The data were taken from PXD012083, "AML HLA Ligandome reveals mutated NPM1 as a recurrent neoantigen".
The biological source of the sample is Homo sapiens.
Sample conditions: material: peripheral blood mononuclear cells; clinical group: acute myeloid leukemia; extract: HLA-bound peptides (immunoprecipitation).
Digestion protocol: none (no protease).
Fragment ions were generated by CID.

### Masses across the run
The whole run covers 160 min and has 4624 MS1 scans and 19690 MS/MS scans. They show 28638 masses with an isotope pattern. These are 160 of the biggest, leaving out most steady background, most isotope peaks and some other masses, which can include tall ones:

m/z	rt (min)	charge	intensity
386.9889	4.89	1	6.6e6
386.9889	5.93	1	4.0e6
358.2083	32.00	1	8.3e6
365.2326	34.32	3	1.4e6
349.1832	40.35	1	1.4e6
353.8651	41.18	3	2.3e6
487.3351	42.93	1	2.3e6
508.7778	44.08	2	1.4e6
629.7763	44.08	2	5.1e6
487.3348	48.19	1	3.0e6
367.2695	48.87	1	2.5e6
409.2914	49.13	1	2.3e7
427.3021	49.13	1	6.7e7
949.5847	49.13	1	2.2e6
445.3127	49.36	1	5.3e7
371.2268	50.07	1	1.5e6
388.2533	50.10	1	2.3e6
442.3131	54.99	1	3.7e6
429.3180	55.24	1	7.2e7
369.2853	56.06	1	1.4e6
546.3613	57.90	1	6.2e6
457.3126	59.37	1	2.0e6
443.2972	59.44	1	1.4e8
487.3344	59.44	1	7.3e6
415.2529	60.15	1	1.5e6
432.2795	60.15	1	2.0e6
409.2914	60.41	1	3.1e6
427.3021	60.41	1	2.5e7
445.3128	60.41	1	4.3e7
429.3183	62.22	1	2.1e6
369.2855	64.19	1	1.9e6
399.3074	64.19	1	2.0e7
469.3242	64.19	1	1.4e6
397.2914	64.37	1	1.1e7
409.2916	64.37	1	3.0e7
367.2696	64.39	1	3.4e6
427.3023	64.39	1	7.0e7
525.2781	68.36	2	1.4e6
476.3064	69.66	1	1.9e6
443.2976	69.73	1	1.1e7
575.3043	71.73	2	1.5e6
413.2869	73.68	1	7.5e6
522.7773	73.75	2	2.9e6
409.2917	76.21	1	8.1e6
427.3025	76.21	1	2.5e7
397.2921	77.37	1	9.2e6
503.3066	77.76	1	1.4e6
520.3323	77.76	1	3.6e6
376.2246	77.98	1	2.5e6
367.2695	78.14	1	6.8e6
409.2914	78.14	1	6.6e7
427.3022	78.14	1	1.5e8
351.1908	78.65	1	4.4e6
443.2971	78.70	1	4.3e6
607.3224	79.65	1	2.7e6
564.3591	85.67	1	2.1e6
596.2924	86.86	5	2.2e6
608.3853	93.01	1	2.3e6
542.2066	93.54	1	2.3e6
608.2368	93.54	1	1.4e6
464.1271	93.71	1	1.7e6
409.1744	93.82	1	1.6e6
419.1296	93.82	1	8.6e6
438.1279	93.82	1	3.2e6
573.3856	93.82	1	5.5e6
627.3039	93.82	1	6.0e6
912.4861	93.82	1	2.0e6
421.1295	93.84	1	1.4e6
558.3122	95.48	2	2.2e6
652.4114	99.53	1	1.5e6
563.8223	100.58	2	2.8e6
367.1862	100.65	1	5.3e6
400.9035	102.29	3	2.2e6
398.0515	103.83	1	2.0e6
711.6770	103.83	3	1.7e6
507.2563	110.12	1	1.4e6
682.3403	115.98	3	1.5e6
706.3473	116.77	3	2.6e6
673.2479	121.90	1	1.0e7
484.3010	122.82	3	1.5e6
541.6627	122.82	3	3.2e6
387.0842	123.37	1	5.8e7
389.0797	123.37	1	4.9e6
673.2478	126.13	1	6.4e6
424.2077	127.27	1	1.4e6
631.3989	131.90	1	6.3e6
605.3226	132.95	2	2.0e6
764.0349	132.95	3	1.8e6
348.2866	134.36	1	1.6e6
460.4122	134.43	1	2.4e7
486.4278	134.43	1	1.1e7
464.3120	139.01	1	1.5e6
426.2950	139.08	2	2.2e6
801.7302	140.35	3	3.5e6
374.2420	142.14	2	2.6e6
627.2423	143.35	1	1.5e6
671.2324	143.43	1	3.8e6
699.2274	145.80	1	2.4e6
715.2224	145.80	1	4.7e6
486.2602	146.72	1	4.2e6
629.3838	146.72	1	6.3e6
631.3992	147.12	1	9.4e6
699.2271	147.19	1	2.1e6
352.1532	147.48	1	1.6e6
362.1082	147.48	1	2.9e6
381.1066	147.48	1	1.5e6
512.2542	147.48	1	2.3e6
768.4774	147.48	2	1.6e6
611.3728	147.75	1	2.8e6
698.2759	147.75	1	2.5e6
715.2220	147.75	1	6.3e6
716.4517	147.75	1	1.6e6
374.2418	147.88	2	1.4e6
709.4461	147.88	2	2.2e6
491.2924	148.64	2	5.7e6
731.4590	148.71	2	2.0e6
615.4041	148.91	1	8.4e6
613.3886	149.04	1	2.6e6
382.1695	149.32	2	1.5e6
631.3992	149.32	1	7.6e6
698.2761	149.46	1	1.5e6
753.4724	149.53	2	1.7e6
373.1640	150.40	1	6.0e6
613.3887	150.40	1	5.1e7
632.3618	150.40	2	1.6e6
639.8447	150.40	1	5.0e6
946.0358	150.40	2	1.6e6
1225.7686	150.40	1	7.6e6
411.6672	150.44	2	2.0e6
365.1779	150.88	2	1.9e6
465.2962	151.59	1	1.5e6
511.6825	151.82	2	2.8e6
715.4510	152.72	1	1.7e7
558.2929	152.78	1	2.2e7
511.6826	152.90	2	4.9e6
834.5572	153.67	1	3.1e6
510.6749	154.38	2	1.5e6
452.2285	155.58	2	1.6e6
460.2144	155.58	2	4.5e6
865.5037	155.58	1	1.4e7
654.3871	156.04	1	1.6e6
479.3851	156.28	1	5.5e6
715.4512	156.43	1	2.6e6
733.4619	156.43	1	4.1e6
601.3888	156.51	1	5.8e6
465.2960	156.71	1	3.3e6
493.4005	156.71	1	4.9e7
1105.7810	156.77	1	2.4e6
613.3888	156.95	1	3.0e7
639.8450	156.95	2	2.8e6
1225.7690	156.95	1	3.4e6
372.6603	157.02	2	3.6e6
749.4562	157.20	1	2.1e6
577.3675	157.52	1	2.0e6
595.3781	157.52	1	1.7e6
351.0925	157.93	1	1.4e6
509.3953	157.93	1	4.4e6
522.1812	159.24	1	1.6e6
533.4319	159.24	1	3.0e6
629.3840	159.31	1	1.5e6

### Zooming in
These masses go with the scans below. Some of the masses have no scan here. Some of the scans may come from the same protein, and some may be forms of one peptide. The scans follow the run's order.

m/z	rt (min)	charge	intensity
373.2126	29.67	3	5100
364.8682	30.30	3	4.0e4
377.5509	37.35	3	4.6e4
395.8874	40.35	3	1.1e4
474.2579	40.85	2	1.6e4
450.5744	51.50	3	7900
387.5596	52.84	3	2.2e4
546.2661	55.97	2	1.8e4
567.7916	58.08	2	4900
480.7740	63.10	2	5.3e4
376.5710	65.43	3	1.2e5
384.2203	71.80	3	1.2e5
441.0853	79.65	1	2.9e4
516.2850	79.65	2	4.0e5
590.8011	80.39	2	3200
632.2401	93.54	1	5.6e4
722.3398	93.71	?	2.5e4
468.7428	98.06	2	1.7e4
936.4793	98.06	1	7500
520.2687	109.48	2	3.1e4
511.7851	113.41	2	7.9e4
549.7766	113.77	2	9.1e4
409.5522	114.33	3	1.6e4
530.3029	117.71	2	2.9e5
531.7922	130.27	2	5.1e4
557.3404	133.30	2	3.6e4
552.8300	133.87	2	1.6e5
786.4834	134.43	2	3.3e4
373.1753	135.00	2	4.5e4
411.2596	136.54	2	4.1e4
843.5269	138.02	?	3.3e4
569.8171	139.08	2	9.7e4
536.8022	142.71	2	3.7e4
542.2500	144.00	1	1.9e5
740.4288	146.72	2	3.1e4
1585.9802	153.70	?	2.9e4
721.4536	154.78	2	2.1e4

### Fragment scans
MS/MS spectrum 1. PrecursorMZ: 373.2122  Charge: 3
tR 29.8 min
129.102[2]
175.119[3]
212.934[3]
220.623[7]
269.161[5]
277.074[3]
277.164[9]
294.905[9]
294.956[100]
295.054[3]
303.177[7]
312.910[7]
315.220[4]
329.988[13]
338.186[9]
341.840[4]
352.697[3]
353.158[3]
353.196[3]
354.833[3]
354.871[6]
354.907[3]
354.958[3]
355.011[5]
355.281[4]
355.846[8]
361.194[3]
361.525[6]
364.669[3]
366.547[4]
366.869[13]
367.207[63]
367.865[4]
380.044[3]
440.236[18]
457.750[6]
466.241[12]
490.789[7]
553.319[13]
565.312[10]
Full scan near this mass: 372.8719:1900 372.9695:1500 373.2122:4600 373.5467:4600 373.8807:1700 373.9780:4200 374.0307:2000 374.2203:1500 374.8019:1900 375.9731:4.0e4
Fragment ions: 175.119 (y1), 220.623 (y3^2+), 277.164 (y4^2+), 303.177 (y2), 353.158 (b3), 367.207 (p-H2O^3+), 440.236 (y3), 466.241 (b4), 490.789 (y8^2+), 553.319 (y4), 565.312 (b5)
Suggested sequence: HSQLVIHQR (secure, 99%)

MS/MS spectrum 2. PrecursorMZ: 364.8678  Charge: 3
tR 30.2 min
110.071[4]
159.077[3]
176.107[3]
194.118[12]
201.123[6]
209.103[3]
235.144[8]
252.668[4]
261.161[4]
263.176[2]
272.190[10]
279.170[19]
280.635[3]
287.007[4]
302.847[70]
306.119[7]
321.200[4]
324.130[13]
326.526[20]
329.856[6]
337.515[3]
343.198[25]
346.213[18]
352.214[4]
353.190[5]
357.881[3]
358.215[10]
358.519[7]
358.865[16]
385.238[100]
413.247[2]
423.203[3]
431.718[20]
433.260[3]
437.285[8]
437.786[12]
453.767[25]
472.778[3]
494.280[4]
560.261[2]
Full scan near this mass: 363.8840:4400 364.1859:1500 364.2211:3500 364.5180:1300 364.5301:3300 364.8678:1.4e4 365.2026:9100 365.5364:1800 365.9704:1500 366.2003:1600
Fragment ions: 110.071 (imm(H)), 159.077 (a2), 272.190 (y4^2+), 302.847 (y7^3+), 306.119 (b3-H2O), 324.130 (b3), 326.526 (y8^3+), 358.865 (p-H2O^3+), 385.238 (y6^2+), 453.767 (y7^2+)
Suggested sequence: DAHPELVRR (probable, 90%)

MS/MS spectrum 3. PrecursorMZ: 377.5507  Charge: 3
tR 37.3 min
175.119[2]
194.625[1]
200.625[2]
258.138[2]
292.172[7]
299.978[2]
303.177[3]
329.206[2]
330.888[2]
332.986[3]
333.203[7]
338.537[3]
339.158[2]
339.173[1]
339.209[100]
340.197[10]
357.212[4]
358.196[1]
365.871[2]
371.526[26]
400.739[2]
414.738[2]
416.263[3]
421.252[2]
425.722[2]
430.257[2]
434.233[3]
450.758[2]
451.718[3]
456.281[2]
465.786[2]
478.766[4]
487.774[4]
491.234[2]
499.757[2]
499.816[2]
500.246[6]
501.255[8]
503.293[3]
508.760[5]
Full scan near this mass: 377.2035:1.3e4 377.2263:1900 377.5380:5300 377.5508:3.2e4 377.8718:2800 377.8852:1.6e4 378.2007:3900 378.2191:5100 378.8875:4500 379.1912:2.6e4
Fragment ions: 175.119 (y1), 258.138 (b4^2+), 303.177 (y2), 339.209 (y8^3+), 358.196 (b6^2+), 414.738 (b7^2+), 416.263 (y3), 456.281 (y7-NH3^2+), 478.766 (b8^2+), 503.293 (y4)
Suggested sequence: DSRRLSIQR (probable, 90%)

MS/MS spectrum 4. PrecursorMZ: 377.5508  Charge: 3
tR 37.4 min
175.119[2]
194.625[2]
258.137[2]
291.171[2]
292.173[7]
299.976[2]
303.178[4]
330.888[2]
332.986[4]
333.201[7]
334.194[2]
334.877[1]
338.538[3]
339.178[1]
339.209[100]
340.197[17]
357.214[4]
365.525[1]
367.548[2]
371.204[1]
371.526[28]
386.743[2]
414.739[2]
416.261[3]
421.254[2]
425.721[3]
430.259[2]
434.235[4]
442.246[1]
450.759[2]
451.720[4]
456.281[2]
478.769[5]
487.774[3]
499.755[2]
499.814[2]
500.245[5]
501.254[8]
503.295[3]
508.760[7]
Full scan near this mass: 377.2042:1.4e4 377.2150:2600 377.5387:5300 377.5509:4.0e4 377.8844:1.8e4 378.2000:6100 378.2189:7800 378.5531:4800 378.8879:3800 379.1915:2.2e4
The same precursor as scan 3 and at about the same time. The peaks in common include that scan's b4^2+, b7^2+, b8^2+, y1, y2, y3, y4 and y8^3+.
Fragment ions: 175.119 (y1), 258.137 (b4^2+), 303.178 (y2), 339.209 (y8^3+), 386.743 (y6^2+), 414.739 (b7^2+), 416.261 (y3), 456.281 (y7-NH3^2+), 478.769 (b8^2+), 503.295 (y4)
Suggested sequence: DSRRLSIQR (probable, 90%)

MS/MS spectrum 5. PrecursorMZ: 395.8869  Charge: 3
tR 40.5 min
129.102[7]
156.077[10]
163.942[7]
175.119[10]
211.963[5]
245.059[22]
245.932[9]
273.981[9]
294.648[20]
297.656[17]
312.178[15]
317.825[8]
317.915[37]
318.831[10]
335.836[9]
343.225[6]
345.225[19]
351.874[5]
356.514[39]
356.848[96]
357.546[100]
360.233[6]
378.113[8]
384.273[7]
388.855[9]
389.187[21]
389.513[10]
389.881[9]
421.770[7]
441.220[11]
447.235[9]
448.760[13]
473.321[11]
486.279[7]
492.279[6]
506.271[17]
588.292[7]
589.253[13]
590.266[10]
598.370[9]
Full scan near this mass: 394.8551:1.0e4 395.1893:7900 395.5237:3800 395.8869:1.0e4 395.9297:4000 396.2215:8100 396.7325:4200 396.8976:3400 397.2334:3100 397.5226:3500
Fragment ions: 175.119 (y1), 294.648 (y4^2+), 312.178 (y2), 357.546 (y8^3+), 389.881 (p-H2O^3+), 441.220 (y3), 486.279 (y7^2+), 506.271 (b8^2+), 588.292 (y4), 598.370 (b5)
Suggested sequence: DVRVKFEHR (secure, 99%)

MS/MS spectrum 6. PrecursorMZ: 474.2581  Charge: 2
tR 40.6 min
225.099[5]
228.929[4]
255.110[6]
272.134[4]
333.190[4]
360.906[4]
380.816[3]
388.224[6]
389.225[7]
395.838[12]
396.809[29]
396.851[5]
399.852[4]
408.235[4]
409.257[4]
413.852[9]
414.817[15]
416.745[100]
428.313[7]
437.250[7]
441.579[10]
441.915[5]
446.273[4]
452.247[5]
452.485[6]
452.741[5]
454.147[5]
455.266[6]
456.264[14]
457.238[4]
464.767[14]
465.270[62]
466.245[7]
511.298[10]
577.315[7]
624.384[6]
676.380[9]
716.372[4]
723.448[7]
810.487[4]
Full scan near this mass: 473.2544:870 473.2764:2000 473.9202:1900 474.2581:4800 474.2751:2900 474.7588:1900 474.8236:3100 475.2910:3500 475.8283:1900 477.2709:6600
Fragment ions: 255.110 (b2-NH3), 272.134 (b2), 333.190 (y3), 408.235 (y7-NH3^2+), 416.745 (y7^2+), 446.273 (y4), 577.315 (y5), 676.380 (y6), 716.372 (b6)
Suggested sequence: DRVMLTGR (secure, 99%)

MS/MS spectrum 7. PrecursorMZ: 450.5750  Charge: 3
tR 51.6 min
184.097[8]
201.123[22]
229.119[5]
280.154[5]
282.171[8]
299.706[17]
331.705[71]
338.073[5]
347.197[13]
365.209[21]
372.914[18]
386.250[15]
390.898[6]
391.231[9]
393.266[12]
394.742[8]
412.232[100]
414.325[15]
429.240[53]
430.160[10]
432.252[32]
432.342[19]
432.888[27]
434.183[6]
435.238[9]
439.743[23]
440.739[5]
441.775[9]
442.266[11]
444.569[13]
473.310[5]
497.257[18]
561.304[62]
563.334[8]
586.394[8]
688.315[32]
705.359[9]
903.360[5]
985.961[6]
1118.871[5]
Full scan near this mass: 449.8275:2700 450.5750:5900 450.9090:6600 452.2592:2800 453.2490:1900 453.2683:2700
Fragment ions: 201.123 (a2), 229.119 (b2), 282.171 (y4^2+), 299.706 (y5-CH4SO^2+), 331.705 (y5^2+), 386.250 (y3-CH4SO), 412.232 (y10^3+), 429.240 (p-CH4SO^3+), 439.743 (y7^2+), 444.569 (p-H2O^3+), 497.257 (y8^2+), 561.304 (y9^2+), 563.334 (y4), 688.315 (b6)
Suggested sequence: DIKDTDVIM(ox)KR (secure, 99%)

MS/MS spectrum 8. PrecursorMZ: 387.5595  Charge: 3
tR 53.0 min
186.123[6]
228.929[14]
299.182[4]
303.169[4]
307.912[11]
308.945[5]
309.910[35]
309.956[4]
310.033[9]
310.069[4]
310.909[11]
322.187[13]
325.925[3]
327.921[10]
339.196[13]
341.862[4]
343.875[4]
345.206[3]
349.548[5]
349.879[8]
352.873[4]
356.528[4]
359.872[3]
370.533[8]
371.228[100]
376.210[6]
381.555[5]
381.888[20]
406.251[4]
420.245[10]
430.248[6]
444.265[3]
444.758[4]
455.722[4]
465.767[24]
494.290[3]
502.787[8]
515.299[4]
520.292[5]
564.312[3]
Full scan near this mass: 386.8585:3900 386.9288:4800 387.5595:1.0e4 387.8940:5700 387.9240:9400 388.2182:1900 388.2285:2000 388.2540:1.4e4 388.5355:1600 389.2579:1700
Fragment ions: 186.123 (a2), 299.182 (b5^2+), 322.187 (y2), 349.548 (y8^3+), 381.555 (p-H2O^3+), 381.888 (p-NH3^3+), 420.245 (b7^2+), 430.248 (y6-NH3^2+), 465.767 (y7-NH3^2+), 515.299 (y8-NH3^2+), 564.312 (y4)
Suggested sequence: NVARRIEFR (favoured, 80%); alternatively something else (outside chance, 20%)

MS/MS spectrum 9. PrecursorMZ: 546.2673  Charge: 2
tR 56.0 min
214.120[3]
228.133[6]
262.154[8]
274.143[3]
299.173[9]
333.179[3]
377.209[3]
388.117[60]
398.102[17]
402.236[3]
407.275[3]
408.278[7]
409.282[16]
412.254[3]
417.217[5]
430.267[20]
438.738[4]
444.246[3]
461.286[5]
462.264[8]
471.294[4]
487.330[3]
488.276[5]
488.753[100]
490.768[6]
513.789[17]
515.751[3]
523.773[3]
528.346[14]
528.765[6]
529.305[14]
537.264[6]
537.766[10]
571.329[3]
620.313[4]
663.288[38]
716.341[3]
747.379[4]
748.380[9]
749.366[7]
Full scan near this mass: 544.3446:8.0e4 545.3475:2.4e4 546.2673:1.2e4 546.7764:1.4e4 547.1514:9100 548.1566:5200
Fragment ions: 262.154 (y2), 488.753 (y8^2+), 537.264 (p-H2O^2+), 620.313 (y5), 716.341 (b6), 749.366 (y6)
Suggested sequence: DAREMLNSR (secure, 98%)

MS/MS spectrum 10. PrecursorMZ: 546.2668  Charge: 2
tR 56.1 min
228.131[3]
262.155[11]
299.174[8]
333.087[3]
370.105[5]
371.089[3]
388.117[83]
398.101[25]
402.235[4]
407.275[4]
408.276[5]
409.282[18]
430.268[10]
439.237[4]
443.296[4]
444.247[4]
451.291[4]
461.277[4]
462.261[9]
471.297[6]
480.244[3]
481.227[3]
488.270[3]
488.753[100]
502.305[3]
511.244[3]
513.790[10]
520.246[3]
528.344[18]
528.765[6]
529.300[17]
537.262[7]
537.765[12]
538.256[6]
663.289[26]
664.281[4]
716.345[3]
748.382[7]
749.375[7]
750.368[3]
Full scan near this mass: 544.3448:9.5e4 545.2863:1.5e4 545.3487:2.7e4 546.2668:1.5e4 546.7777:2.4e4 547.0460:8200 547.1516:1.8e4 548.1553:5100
Same precursor as scan 9 and at about the same time. Shared peaks include scan 9's b6, y2, y6 and y8^2+.
Fragment ions: 262.155 (y2), 480.244 (y8-NH3^2+), 488.753 (y8^2+), 537.262 (p-H2O^2+), 716.345 (b6), 749.375 (y6)
Suggested sequence: DAREMLNSR (probable, 95%)

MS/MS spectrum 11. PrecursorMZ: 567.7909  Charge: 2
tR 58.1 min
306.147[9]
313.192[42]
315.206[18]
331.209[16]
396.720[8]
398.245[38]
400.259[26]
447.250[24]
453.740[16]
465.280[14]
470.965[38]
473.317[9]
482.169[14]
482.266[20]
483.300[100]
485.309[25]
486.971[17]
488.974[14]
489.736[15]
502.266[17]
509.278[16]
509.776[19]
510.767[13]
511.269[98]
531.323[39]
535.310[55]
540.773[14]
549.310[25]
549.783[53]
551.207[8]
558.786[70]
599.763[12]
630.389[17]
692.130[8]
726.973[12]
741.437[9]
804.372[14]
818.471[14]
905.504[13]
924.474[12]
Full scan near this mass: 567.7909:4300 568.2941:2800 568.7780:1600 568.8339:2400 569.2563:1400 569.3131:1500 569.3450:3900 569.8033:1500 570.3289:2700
Fragment ions: 331.209 (y3), 531.323 (y5), 558.786 (p-H2O^2+), 630.389 (y6), 804.372 (b8), 818.471 (y8), 905.504 (y9)
Suggested sequence: DNSSTVSIVGR (secure, 99%)

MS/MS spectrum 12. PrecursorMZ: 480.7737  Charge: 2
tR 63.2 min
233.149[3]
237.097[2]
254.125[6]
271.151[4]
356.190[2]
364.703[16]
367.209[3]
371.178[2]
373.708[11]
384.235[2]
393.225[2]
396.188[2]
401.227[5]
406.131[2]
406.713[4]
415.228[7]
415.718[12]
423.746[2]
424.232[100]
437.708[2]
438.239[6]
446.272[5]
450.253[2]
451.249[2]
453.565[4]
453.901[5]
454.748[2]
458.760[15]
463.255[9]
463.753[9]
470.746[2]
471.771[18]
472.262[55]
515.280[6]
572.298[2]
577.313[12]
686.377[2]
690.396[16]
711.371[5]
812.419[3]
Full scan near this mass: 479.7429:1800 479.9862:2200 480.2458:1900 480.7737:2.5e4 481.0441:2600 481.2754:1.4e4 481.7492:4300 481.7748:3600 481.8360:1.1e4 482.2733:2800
Fragment ions: 233.149 (y2), 254.125 (b2-NH3), 271.151 (b2), 356.190 (b6-NH3^2+), 364.703 (b6^2+), 367.209 (b3-NH3), 384.235 (b3), 406.713 (b7-NH3^2+), 415.228 (b7^2+), 423.746 (y7^2+), 446.272 (y4), 471.771 (p-H2O^2+), 472.262 (p-NH3^2+), 515.280 (b4), 572.298 (b5), 577.313 (y5), 690.396 (y6), 711.371 (b6-NH3), 812.419 (b7-NH3)
Suggested sequence: NRLMGRTL (secure, 99%)

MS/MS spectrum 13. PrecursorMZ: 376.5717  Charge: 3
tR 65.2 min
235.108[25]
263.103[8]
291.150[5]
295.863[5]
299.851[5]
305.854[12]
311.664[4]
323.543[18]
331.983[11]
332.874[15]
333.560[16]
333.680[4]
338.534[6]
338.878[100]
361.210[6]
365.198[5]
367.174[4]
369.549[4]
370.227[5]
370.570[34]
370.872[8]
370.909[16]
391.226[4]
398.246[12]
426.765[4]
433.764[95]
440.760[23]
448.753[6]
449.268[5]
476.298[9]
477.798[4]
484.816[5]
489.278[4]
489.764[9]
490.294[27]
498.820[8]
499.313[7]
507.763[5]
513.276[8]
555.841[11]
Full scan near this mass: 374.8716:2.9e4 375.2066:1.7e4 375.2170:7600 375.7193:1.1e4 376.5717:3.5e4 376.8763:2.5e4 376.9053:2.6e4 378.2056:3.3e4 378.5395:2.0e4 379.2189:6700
Fragment ions: 333.560 (y8^3+), 370.570 (p-H2O^3+), 391.226 (b6-NH3^2+), 440.760 (b7-NH3^2+), 449.268 (b7^2+), 490.294 (b8-NH3^2+)
Suggested sequence: ERRSRLVVL (uncertain, 60%); alternatively something else (uncertain, 40%)

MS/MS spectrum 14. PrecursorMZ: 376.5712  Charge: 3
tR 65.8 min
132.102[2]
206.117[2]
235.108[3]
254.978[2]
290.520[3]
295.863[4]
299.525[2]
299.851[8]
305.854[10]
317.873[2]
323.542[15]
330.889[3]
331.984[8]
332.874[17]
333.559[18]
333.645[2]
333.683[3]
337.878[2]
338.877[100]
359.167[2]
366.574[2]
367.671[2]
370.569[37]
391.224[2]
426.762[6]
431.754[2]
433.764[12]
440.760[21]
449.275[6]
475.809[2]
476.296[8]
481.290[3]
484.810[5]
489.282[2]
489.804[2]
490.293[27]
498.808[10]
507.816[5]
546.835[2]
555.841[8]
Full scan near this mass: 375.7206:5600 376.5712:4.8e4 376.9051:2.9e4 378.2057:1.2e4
Fragment ions: 132.102 (y1), 333.559 (y8^3+), 370.569 (p-H2O^3+), 391.224 (b6-NH3^2+), 440.760 (b7-NH3^2+), 449.275 (b7^2+), 489.804 (b8-H2O^2+), 490.293 (b8-NH3^2+), 498.808 (b8^2+)
Suggested sequence: ERRSRLVVL (probable, 85%); alternatively something else (outside chance, 15%)

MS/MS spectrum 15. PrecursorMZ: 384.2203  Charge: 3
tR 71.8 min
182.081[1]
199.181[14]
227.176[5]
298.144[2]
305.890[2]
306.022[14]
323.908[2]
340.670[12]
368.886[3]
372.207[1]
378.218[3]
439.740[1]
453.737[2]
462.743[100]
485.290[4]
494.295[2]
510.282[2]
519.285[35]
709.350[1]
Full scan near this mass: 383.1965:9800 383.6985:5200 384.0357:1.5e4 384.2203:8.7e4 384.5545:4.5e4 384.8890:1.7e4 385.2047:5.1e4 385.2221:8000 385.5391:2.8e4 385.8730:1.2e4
Fragment ions: 182.081 (y1), 199.181 (a2), 227.176 (b2), 378.218 (p-H2O^3+), 453.737 (y7-H2O^2+), 462.743 (y7^2+), 485.290 (b8^2+), 510.282 (y8-H2O^2+), 519.285 (y8^2+), 709.350 (y5)
Suggested sequence: LISKIREEY (favoured, 75%); alternatively LLSKIREEY (outside chance, 25%)

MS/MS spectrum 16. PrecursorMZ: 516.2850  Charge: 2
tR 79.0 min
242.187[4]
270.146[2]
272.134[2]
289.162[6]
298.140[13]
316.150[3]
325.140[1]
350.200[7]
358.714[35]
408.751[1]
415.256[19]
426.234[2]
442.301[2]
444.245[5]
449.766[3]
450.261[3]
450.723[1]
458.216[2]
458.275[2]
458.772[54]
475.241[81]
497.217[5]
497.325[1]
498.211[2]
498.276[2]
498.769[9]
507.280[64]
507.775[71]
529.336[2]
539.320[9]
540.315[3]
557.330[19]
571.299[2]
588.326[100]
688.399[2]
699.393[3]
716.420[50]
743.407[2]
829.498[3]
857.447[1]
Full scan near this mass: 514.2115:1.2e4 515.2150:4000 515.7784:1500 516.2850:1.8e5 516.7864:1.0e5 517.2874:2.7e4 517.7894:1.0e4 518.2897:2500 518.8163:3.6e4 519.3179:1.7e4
Fragment ions: 242.187 (int(IK)), 272.134 (y2-NH3), 289.162 (y2), 298.140 (b3-H2O), 316.150 (b3), 350.200 (y5-NH3^2+), 358.714 (y5^2+), 415.256 (y6^2+), 426.234 (b4-H2O), 442.301 (int(SIKI)), 444.245 (b4), 449.766 (y7-H2O^2+), 450.261 (y7-NH3^2+), 458.216 (y3-NH3), 458.772 (y7^2+), 475.241 (y3), 507.280 (p-H2O^2+), 507.775 (p-NH3^2+), 529.336 (a5), 539.320 (b5-H2O), 557.330 (b5), 571.299 (y4-NH3), 588.326 (y4), 699.393 (y5-NH3), 716.420 (y5), 743.407 (b6), 829.498 (y6), 857.447 (b7)
Suggested sequence: DSIKIWNR (secure, 99%)

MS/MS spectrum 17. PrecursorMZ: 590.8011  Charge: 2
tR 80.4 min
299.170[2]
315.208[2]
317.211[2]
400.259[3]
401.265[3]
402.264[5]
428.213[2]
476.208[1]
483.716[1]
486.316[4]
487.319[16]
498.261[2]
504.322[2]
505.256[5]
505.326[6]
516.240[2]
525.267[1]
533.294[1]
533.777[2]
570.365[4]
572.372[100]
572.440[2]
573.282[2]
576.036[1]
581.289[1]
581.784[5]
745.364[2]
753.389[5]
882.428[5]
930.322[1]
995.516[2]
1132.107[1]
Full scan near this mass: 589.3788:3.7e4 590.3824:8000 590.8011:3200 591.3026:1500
Fragment ions: 299.170 (b3), 428.213 (b4), 498.261 (y9^2+), 525.267 (y10-NH3^2+), 533.777 (y10^2+), 753.389 (y7), 882.428 (y8), 995.516 (y9)
Suggested sequence: NALEGSTFVSR (probable, 90%)

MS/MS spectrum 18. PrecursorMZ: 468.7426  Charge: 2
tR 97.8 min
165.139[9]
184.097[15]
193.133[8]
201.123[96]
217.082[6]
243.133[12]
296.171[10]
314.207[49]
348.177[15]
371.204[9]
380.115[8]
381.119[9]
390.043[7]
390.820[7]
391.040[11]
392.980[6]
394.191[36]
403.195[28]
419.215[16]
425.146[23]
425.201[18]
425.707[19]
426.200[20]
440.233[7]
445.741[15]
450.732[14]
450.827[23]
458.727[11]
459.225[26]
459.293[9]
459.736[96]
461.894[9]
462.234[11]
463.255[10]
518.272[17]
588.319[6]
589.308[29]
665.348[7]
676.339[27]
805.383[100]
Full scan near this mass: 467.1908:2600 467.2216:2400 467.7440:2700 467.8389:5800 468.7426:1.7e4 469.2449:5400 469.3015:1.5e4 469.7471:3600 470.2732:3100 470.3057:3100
Fragment ions: 217.082 (int(SE)), 243.133 (y2-H2O), 348.177 (y3), 371.204 (b3), 394.191 (b7-H2O^2+), 403.195 (b7^2+), 419.215 (y4), 459.736 (p-H2O^2+), 518.272 (b4), 589.308 (b5), 665.348 (y6), 676.339 (b6), 805.383 (b7)
Suggested sequence: DRVFASEL (secure, 99%)

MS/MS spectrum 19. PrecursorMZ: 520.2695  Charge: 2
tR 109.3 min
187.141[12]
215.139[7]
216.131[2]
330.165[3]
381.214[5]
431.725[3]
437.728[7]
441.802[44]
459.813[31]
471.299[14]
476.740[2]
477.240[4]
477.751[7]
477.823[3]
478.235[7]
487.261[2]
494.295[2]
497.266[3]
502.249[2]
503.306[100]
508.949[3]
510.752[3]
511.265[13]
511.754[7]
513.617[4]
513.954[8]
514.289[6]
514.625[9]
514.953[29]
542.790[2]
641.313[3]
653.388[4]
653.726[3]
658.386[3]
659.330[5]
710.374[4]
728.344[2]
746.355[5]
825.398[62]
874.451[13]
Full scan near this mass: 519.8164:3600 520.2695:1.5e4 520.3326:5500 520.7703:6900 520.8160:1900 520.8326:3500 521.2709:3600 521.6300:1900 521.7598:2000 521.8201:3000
Fragment ions: 187.141 (a2), 215.139 (b2), 330.165 (b3), 381.214 (y3), 437.728 (b8^2+), 494.295 (y4), 511.265 (p-H2O^2+), 511.754 (p-NH3^2+), 641.313 (b6-H2O), 659.330 (b6), 710.374 (y6), 728.344 (b7-H2O), 746.355 (b7), 825.398 (y7), 874.451 (b8)
Suggested sequence: TIDDTISKF (secure, 99%)

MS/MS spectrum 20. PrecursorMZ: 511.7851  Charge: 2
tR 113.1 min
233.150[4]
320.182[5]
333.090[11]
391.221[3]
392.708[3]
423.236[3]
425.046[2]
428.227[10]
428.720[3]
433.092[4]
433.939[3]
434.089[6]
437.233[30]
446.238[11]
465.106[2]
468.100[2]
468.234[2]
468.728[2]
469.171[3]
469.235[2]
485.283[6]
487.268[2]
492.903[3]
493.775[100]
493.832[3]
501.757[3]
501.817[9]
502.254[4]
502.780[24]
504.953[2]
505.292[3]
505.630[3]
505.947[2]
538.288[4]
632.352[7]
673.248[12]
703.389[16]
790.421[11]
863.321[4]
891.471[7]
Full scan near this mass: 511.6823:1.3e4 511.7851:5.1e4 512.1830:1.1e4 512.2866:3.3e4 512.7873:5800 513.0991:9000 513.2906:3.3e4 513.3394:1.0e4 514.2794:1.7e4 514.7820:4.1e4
Fragment ions: 233.150 (y2), 320.182 (y3), 391.221 (y4), 437.233 (b8-H2O^2+), 446.238 (b8^2+), 485.283 (b4), 502.780 (p-H2O^2+), 538.288 (y5), 632.352 (b5), 703.389 (b6), 790.421 (b7), 891.471 (b8)
Suggested sequence: NRLTFASTL (secure, 99%)

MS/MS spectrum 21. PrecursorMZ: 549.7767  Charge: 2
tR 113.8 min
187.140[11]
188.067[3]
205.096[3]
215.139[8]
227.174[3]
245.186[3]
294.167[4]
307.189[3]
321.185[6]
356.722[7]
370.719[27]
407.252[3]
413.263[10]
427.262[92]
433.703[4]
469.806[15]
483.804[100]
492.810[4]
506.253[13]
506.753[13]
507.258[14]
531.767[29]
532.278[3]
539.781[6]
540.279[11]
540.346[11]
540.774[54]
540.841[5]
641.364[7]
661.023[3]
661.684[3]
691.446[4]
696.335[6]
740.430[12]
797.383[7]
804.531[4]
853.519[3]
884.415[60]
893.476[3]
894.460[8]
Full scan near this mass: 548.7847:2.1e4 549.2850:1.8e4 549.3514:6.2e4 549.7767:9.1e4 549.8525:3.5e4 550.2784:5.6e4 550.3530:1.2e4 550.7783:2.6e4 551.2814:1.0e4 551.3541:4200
Fragment ions: 205.096 (y1), 215.139 (b2), 433.703 (y7-H2O^2+), 532.278 (b5-H2O), 540.774 (p-H2O^2+), 696.335 (y5), 797.383 (y6), 884.415 (y7), 894.460 (b8)
Suggested sequence: TLSTFKESW (secure, 99%)

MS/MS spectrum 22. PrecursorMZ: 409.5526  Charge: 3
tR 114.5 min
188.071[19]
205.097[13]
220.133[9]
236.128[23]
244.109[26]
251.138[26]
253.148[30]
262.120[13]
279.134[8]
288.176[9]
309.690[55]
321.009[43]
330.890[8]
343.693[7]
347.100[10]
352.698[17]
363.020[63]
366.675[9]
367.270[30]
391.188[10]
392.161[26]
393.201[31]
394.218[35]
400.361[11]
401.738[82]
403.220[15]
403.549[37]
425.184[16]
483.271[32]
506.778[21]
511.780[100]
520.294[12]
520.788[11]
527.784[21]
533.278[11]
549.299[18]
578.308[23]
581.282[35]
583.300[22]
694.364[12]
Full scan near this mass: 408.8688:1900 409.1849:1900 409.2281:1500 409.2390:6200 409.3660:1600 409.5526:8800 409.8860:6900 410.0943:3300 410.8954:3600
Fragment ions: 205.097 (y1), 244.109 (y2-H2O), 262.120 (y2), 401.738 (b7^2+), 403.549 (p-H2O^3+), 425.184 (y3), 483.271 (b8^2+), 511.780 (b9^2+), 527.784 (y8^2+), 533.278 (b5), 578.308 (y9^2+), 581.282 (y4), 694.364 (y5)
Suggested sequence: ATRGFIRYGW (secure, 99%)

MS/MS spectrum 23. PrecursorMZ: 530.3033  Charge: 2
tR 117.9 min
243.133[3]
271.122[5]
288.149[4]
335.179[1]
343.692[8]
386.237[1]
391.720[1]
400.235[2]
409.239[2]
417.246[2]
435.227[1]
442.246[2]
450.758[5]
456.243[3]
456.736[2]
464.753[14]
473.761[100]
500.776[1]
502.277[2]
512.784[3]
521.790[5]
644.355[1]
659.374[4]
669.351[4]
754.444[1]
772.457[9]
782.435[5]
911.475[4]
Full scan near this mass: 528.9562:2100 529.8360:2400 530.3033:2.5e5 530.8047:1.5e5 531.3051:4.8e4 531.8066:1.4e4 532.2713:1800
Fragment ions: 243.133 (y2-H2O), 271.122 (b2-NH3), 288.149 (b2), 335.179 (b5-NH3^2+), 343.692 (b5^2+), 391.720 (b6-NH3^2+), 400.235 (b6^2+), 456.243 (b7-NH3^2+), 464.753 (b7^2+), 521.790 (p-NH3^2+), 659.374 (y5), 669.351 (b5-NH3), 754.444 (y6-H2O), 772.457 (y6), 782.435 (b6-NH3), 911.475 (b7-NH3)
Suggested sequence: MRLERLEL (secure, 99%)

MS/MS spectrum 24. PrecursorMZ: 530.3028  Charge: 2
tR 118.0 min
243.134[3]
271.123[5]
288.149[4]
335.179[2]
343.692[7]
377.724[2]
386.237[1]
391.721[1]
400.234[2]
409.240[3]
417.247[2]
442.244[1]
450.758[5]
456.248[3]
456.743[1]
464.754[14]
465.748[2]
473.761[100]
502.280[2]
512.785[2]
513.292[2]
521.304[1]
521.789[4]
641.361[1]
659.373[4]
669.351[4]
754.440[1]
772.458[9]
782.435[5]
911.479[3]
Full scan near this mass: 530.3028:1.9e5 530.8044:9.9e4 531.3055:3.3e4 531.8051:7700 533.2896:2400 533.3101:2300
Same precursor as scan 23 and at about the same time. Recurring here: that scan's b2, b5^2+, b6^2+, b7^2+, y5 and y6.
Fragment ions: 243.134 (y2-H2O), 271.123 (b2-NH3), 288.149 (b2), 335.179 (b5-NH3^2+), 343.692 (b5^2+), 377.724 (y6-H2O^2+), 391.721 (b6-NH3^2+), 400.234 (b6^2+), 456.248 (b7-NH3^2+), 464.754 (b7^2+), 521.789 (p-NH3^2+), 641.361 (y5-H2O), 659.373 (y5), 669.351 (b5-NH3), 754.440 (y6-H2O), 772.458 (y6), 782.435 (b6-NH3), 911.479 (b7-NH3)
Suggested sequence: MRLERLEL (secure, 99%)

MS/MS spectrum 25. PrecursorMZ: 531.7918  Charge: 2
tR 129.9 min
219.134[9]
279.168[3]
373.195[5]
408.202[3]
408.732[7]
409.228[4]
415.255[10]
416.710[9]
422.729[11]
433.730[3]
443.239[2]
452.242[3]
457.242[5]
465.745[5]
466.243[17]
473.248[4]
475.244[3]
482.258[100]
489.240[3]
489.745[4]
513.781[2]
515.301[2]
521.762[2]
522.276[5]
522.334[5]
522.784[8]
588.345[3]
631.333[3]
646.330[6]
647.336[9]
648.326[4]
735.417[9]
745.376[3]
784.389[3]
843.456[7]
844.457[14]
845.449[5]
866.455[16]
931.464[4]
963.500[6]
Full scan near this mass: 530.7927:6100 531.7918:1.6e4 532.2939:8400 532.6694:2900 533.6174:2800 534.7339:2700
Fragment ions: 219.134 (y2), 373.195 (b6^2+), 422.729 (b7^2+), 433.730 (y7^2+), 457.242 (b8-H2O^2+), 466.243 (b8^2+), 473.248 (y8-H2O^2+), 475.244 (b4), 482.258 (y8^2+), 522.784 (p-H2O^2+), 588.345 (y5), 631.333 (b5), 735.417 (y6), 745.376 (b6), 844.457 (b7), 866.455 (y7), 963.500 (y8)
Suggested sequence: VPMFRNVSL (secure, 99%)

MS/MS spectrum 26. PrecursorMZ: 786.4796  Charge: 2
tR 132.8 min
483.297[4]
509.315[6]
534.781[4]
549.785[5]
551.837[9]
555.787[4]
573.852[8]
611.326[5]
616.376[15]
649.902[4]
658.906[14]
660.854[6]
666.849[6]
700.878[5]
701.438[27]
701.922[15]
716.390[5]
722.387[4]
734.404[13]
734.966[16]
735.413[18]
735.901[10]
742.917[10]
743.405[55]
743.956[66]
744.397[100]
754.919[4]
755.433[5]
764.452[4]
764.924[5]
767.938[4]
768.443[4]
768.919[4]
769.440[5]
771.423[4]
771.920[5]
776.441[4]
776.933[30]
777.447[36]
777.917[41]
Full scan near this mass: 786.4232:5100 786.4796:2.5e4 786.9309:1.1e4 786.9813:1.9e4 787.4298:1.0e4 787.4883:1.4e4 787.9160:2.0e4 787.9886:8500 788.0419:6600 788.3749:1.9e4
Fragment ions: none made
Suggested sequence: no reliable match

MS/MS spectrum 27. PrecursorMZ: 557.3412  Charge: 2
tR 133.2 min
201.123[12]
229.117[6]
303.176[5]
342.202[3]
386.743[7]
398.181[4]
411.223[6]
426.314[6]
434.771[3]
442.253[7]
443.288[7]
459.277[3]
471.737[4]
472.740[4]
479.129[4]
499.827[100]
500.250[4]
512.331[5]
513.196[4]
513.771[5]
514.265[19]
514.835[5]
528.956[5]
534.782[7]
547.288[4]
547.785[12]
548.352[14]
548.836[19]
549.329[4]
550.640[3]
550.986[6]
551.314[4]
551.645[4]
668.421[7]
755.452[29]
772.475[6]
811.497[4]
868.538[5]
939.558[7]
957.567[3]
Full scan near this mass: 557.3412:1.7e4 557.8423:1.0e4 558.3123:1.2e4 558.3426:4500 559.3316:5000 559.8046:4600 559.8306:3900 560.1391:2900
Fragment ions: 201.123 (a2), 229.117 (b2), 303.176 (y2), 342.202 (b3), 386.743 (y6^2+), 411.223 (b4-H2O), 434.771 (y7-NH3^2+), 442.253 (y3-NH3), 443.288 (y7^2+), 459.277 (y3), 499.827 (y8^2+), 668.421 (y5-NH3), 755.452 (y6-NH3), 772.475 (y6), 811.497 (b7), 868.538 (y7-NH3), 939.558 (b8)
Suggested sequence: DLISLIRQR (secure, 99%)

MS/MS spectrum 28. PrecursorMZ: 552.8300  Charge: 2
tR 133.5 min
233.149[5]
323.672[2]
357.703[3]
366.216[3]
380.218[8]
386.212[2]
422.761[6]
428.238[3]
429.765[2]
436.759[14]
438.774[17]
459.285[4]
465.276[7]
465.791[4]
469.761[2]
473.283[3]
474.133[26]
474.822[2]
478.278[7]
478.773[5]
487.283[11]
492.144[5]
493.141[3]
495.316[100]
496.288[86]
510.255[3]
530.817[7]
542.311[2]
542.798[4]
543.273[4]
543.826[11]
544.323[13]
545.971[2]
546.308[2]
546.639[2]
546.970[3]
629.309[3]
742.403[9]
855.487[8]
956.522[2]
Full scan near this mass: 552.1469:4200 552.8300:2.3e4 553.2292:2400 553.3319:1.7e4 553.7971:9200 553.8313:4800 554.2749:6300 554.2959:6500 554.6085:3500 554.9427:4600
Fragment ions: 233.149 (y2), 323.672 (b5^2+), 380.218 (b6^2+), 428.238 (b3), 436.759 (b7^2+), 478.278 (b8-H2O^2+), 478.773 (b8-NH3^2+), 487.283 (b8^2+), 495.316 (y8^2+), 543.826 (p-H2O^2+), 544.323 (p-NH3^2+), 629.309 (b5-NH3), 742.403 (b6-NH3), 855.487 (b7-NH3), 956.522 (b8-NH3)
Suggested sequence: DRRAFIITI (uncertain, 50%); alternatively DRRAFIITL (uncertain, 50%)

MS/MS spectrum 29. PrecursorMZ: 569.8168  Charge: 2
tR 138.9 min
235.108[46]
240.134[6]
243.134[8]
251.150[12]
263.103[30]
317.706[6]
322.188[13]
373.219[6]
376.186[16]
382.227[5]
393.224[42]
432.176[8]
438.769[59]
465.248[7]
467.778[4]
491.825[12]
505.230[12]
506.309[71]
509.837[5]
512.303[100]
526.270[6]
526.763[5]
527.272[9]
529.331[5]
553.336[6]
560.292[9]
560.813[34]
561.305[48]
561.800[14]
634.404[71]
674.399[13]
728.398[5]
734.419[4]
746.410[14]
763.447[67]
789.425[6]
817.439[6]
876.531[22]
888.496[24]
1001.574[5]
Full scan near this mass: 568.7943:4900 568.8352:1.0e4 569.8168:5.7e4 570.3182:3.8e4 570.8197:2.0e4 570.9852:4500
Fragment ions: 235.108 (a2), 243.134 (int(LE)), 263.103 (b2), 317.706 (y5^2+), 322.188 (y2), 373.219 (y6-H2O^2+), 376.186 (b3), 382.227 (y6^2+), 393.224 (y3), 438.769 (y7^2+), 505.230 (b4), 506.309 (y4), 512.303 (y8^2+), 560.813 (p-H2O^2+), 561.305 (p-NH3^2+), 634.404 (y5), 728.398 (b6-H2O), 746.410 (b6), 763.447 (y6), 817.439 (b7), 876.531 (y7)
Suggested sequence: DFLEKLAFR (secure, 99%)

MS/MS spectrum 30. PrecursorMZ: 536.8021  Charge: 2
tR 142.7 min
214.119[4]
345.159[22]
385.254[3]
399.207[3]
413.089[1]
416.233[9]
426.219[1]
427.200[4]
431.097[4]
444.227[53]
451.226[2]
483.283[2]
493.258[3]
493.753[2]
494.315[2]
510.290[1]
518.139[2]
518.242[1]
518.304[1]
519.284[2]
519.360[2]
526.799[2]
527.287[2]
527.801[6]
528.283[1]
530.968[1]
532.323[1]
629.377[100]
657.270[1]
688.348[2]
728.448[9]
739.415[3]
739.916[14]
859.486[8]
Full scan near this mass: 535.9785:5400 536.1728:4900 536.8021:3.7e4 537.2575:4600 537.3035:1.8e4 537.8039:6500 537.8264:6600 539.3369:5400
Fragment ions: 214.119 (b2), 345.159 (b3), 385.254 (y3), 416.233 (a4), 426.219 (b4-H2O), 427.200 (b4-NH3), 444.227 (b4), 527.801 (p-H2O^2+), 528.283 (p-NH3^2+), 532.323 (y4), 629.377 (y5), 688.348 (b6), 728.448 (y6), 859.486 (y7)
Suggested sequence: VNMVPFPRL (secure, 99%)

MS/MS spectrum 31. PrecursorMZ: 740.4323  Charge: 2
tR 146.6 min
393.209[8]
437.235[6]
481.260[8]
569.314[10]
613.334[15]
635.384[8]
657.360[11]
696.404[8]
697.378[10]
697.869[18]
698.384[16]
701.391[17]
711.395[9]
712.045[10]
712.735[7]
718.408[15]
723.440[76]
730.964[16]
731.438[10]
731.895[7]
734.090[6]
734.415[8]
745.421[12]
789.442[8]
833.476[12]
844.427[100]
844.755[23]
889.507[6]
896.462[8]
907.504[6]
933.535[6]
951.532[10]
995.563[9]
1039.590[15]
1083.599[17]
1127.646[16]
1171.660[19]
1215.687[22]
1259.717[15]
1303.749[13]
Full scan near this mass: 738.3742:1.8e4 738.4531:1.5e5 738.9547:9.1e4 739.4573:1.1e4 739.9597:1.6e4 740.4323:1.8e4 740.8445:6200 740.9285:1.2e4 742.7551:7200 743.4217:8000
Fragment ions: none made
Suggested sequence: none found

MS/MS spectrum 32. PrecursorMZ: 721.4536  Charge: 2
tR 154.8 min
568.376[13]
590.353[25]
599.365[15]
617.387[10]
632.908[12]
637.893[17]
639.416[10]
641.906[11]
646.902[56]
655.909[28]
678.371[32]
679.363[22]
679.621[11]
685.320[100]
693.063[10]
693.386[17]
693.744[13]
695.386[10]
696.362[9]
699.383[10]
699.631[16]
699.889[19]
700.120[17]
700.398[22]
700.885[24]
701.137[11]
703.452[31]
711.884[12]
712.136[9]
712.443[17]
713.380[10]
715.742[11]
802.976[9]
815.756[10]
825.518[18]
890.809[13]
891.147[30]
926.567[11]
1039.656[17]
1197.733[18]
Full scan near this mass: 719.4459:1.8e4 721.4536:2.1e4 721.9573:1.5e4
Fragment ions: none made
Suggested sequence: unknown

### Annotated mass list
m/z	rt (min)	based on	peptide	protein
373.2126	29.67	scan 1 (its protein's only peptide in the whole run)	HSQLVIHQR	ZNF268 (rests on one peptide)
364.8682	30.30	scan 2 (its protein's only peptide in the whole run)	DAHPELVRR	KANK2 (rests on one peptide)
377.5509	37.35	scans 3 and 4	DSRRLSIQR	EP300
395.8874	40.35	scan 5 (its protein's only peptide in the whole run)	DVRVKFEHR	MAP3K2 (rests on one peptide)
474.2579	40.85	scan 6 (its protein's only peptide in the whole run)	DRVMLTGR	YPEL5 (rests on one peptide)
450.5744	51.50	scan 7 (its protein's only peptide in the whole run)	DIKDTDVIM(ox)KR	CGAS (rests on one peptide)
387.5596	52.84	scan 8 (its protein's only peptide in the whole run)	NVARRIEFR (uncertain)	TERF2IP, if the peptide is right (rests on one peptide)
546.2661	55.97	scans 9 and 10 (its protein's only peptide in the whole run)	DAREMLNSR	POLDIP3 (rests on one peptide)
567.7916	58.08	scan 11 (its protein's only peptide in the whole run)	DNSSTVSIVGR	DMXL2 (rests on one peptide)
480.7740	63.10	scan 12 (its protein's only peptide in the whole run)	NRLMGRTL	BAG2 (rests on one peptide)
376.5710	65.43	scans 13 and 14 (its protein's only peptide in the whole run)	ERRSRLVVL	URGCP (rests on one peptide)
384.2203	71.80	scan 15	LISKIREEY (I or L uncertain)	TUBB (or a close relative)
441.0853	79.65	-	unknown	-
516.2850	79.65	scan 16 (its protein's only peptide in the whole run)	DSIKIWNR	WDR3 (rests on one peptide)
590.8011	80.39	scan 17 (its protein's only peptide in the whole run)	NALEGSTFVSR	ZNF7 (rests on one peptide)
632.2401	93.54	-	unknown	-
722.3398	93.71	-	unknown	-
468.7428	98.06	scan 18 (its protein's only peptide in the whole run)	DRVFASEL	LARS1 (rests on one peptide)
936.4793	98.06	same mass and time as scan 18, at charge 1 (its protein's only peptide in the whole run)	DRVFASEL	LARS1 (rests on one peptide)
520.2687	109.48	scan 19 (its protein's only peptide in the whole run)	TIDDTISKF	CLINT1 (rests on one peptide)
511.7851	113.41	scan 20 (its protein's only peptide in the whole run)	NRLTFASTL	POLR2B (rests on one peptide)
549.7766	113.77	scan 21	TLSTFKESW	TMEM35B
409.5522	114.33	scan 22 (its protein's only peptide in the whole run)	ATRGFIRYGW	TIMMDC1 (rests on one peptide)
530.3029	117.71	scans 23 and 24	MRLERLEL	SUN2
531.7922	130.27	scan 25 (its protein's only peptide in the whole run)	VPMFRNVSL	XPO1 (rests on one peptide)
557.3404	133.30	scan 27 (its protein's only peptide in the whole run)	DLISLIRQR	COIL (rests on one peptide)
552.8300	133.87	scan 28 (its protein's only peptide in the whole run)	DRRAFIITI (I or L uncertain)	ATP6V0D1 (or a close relative) (rests on one peptide)
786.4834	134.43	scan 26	unknown	-
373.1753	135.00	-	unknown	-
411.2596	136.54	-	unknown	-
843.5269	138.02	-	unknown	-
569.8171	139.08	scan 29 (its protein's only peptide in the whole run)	DFLEKLAFR	GNL2 (rests on one peptide)
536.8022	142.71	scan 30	VNMVPFPRL	TUBB (or a close relative)
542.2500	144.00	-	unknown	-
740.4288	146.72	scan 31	unknown	-
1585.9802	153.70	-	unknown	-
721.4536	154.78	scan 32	unknown	-

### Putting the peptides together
- Scans 15 and 30: 2 peptides of Tubulin beta chain (TUBB, P07437). These scans cover residues 151-159 and 255-263 of its 444 residues. Each could also come from a close relative.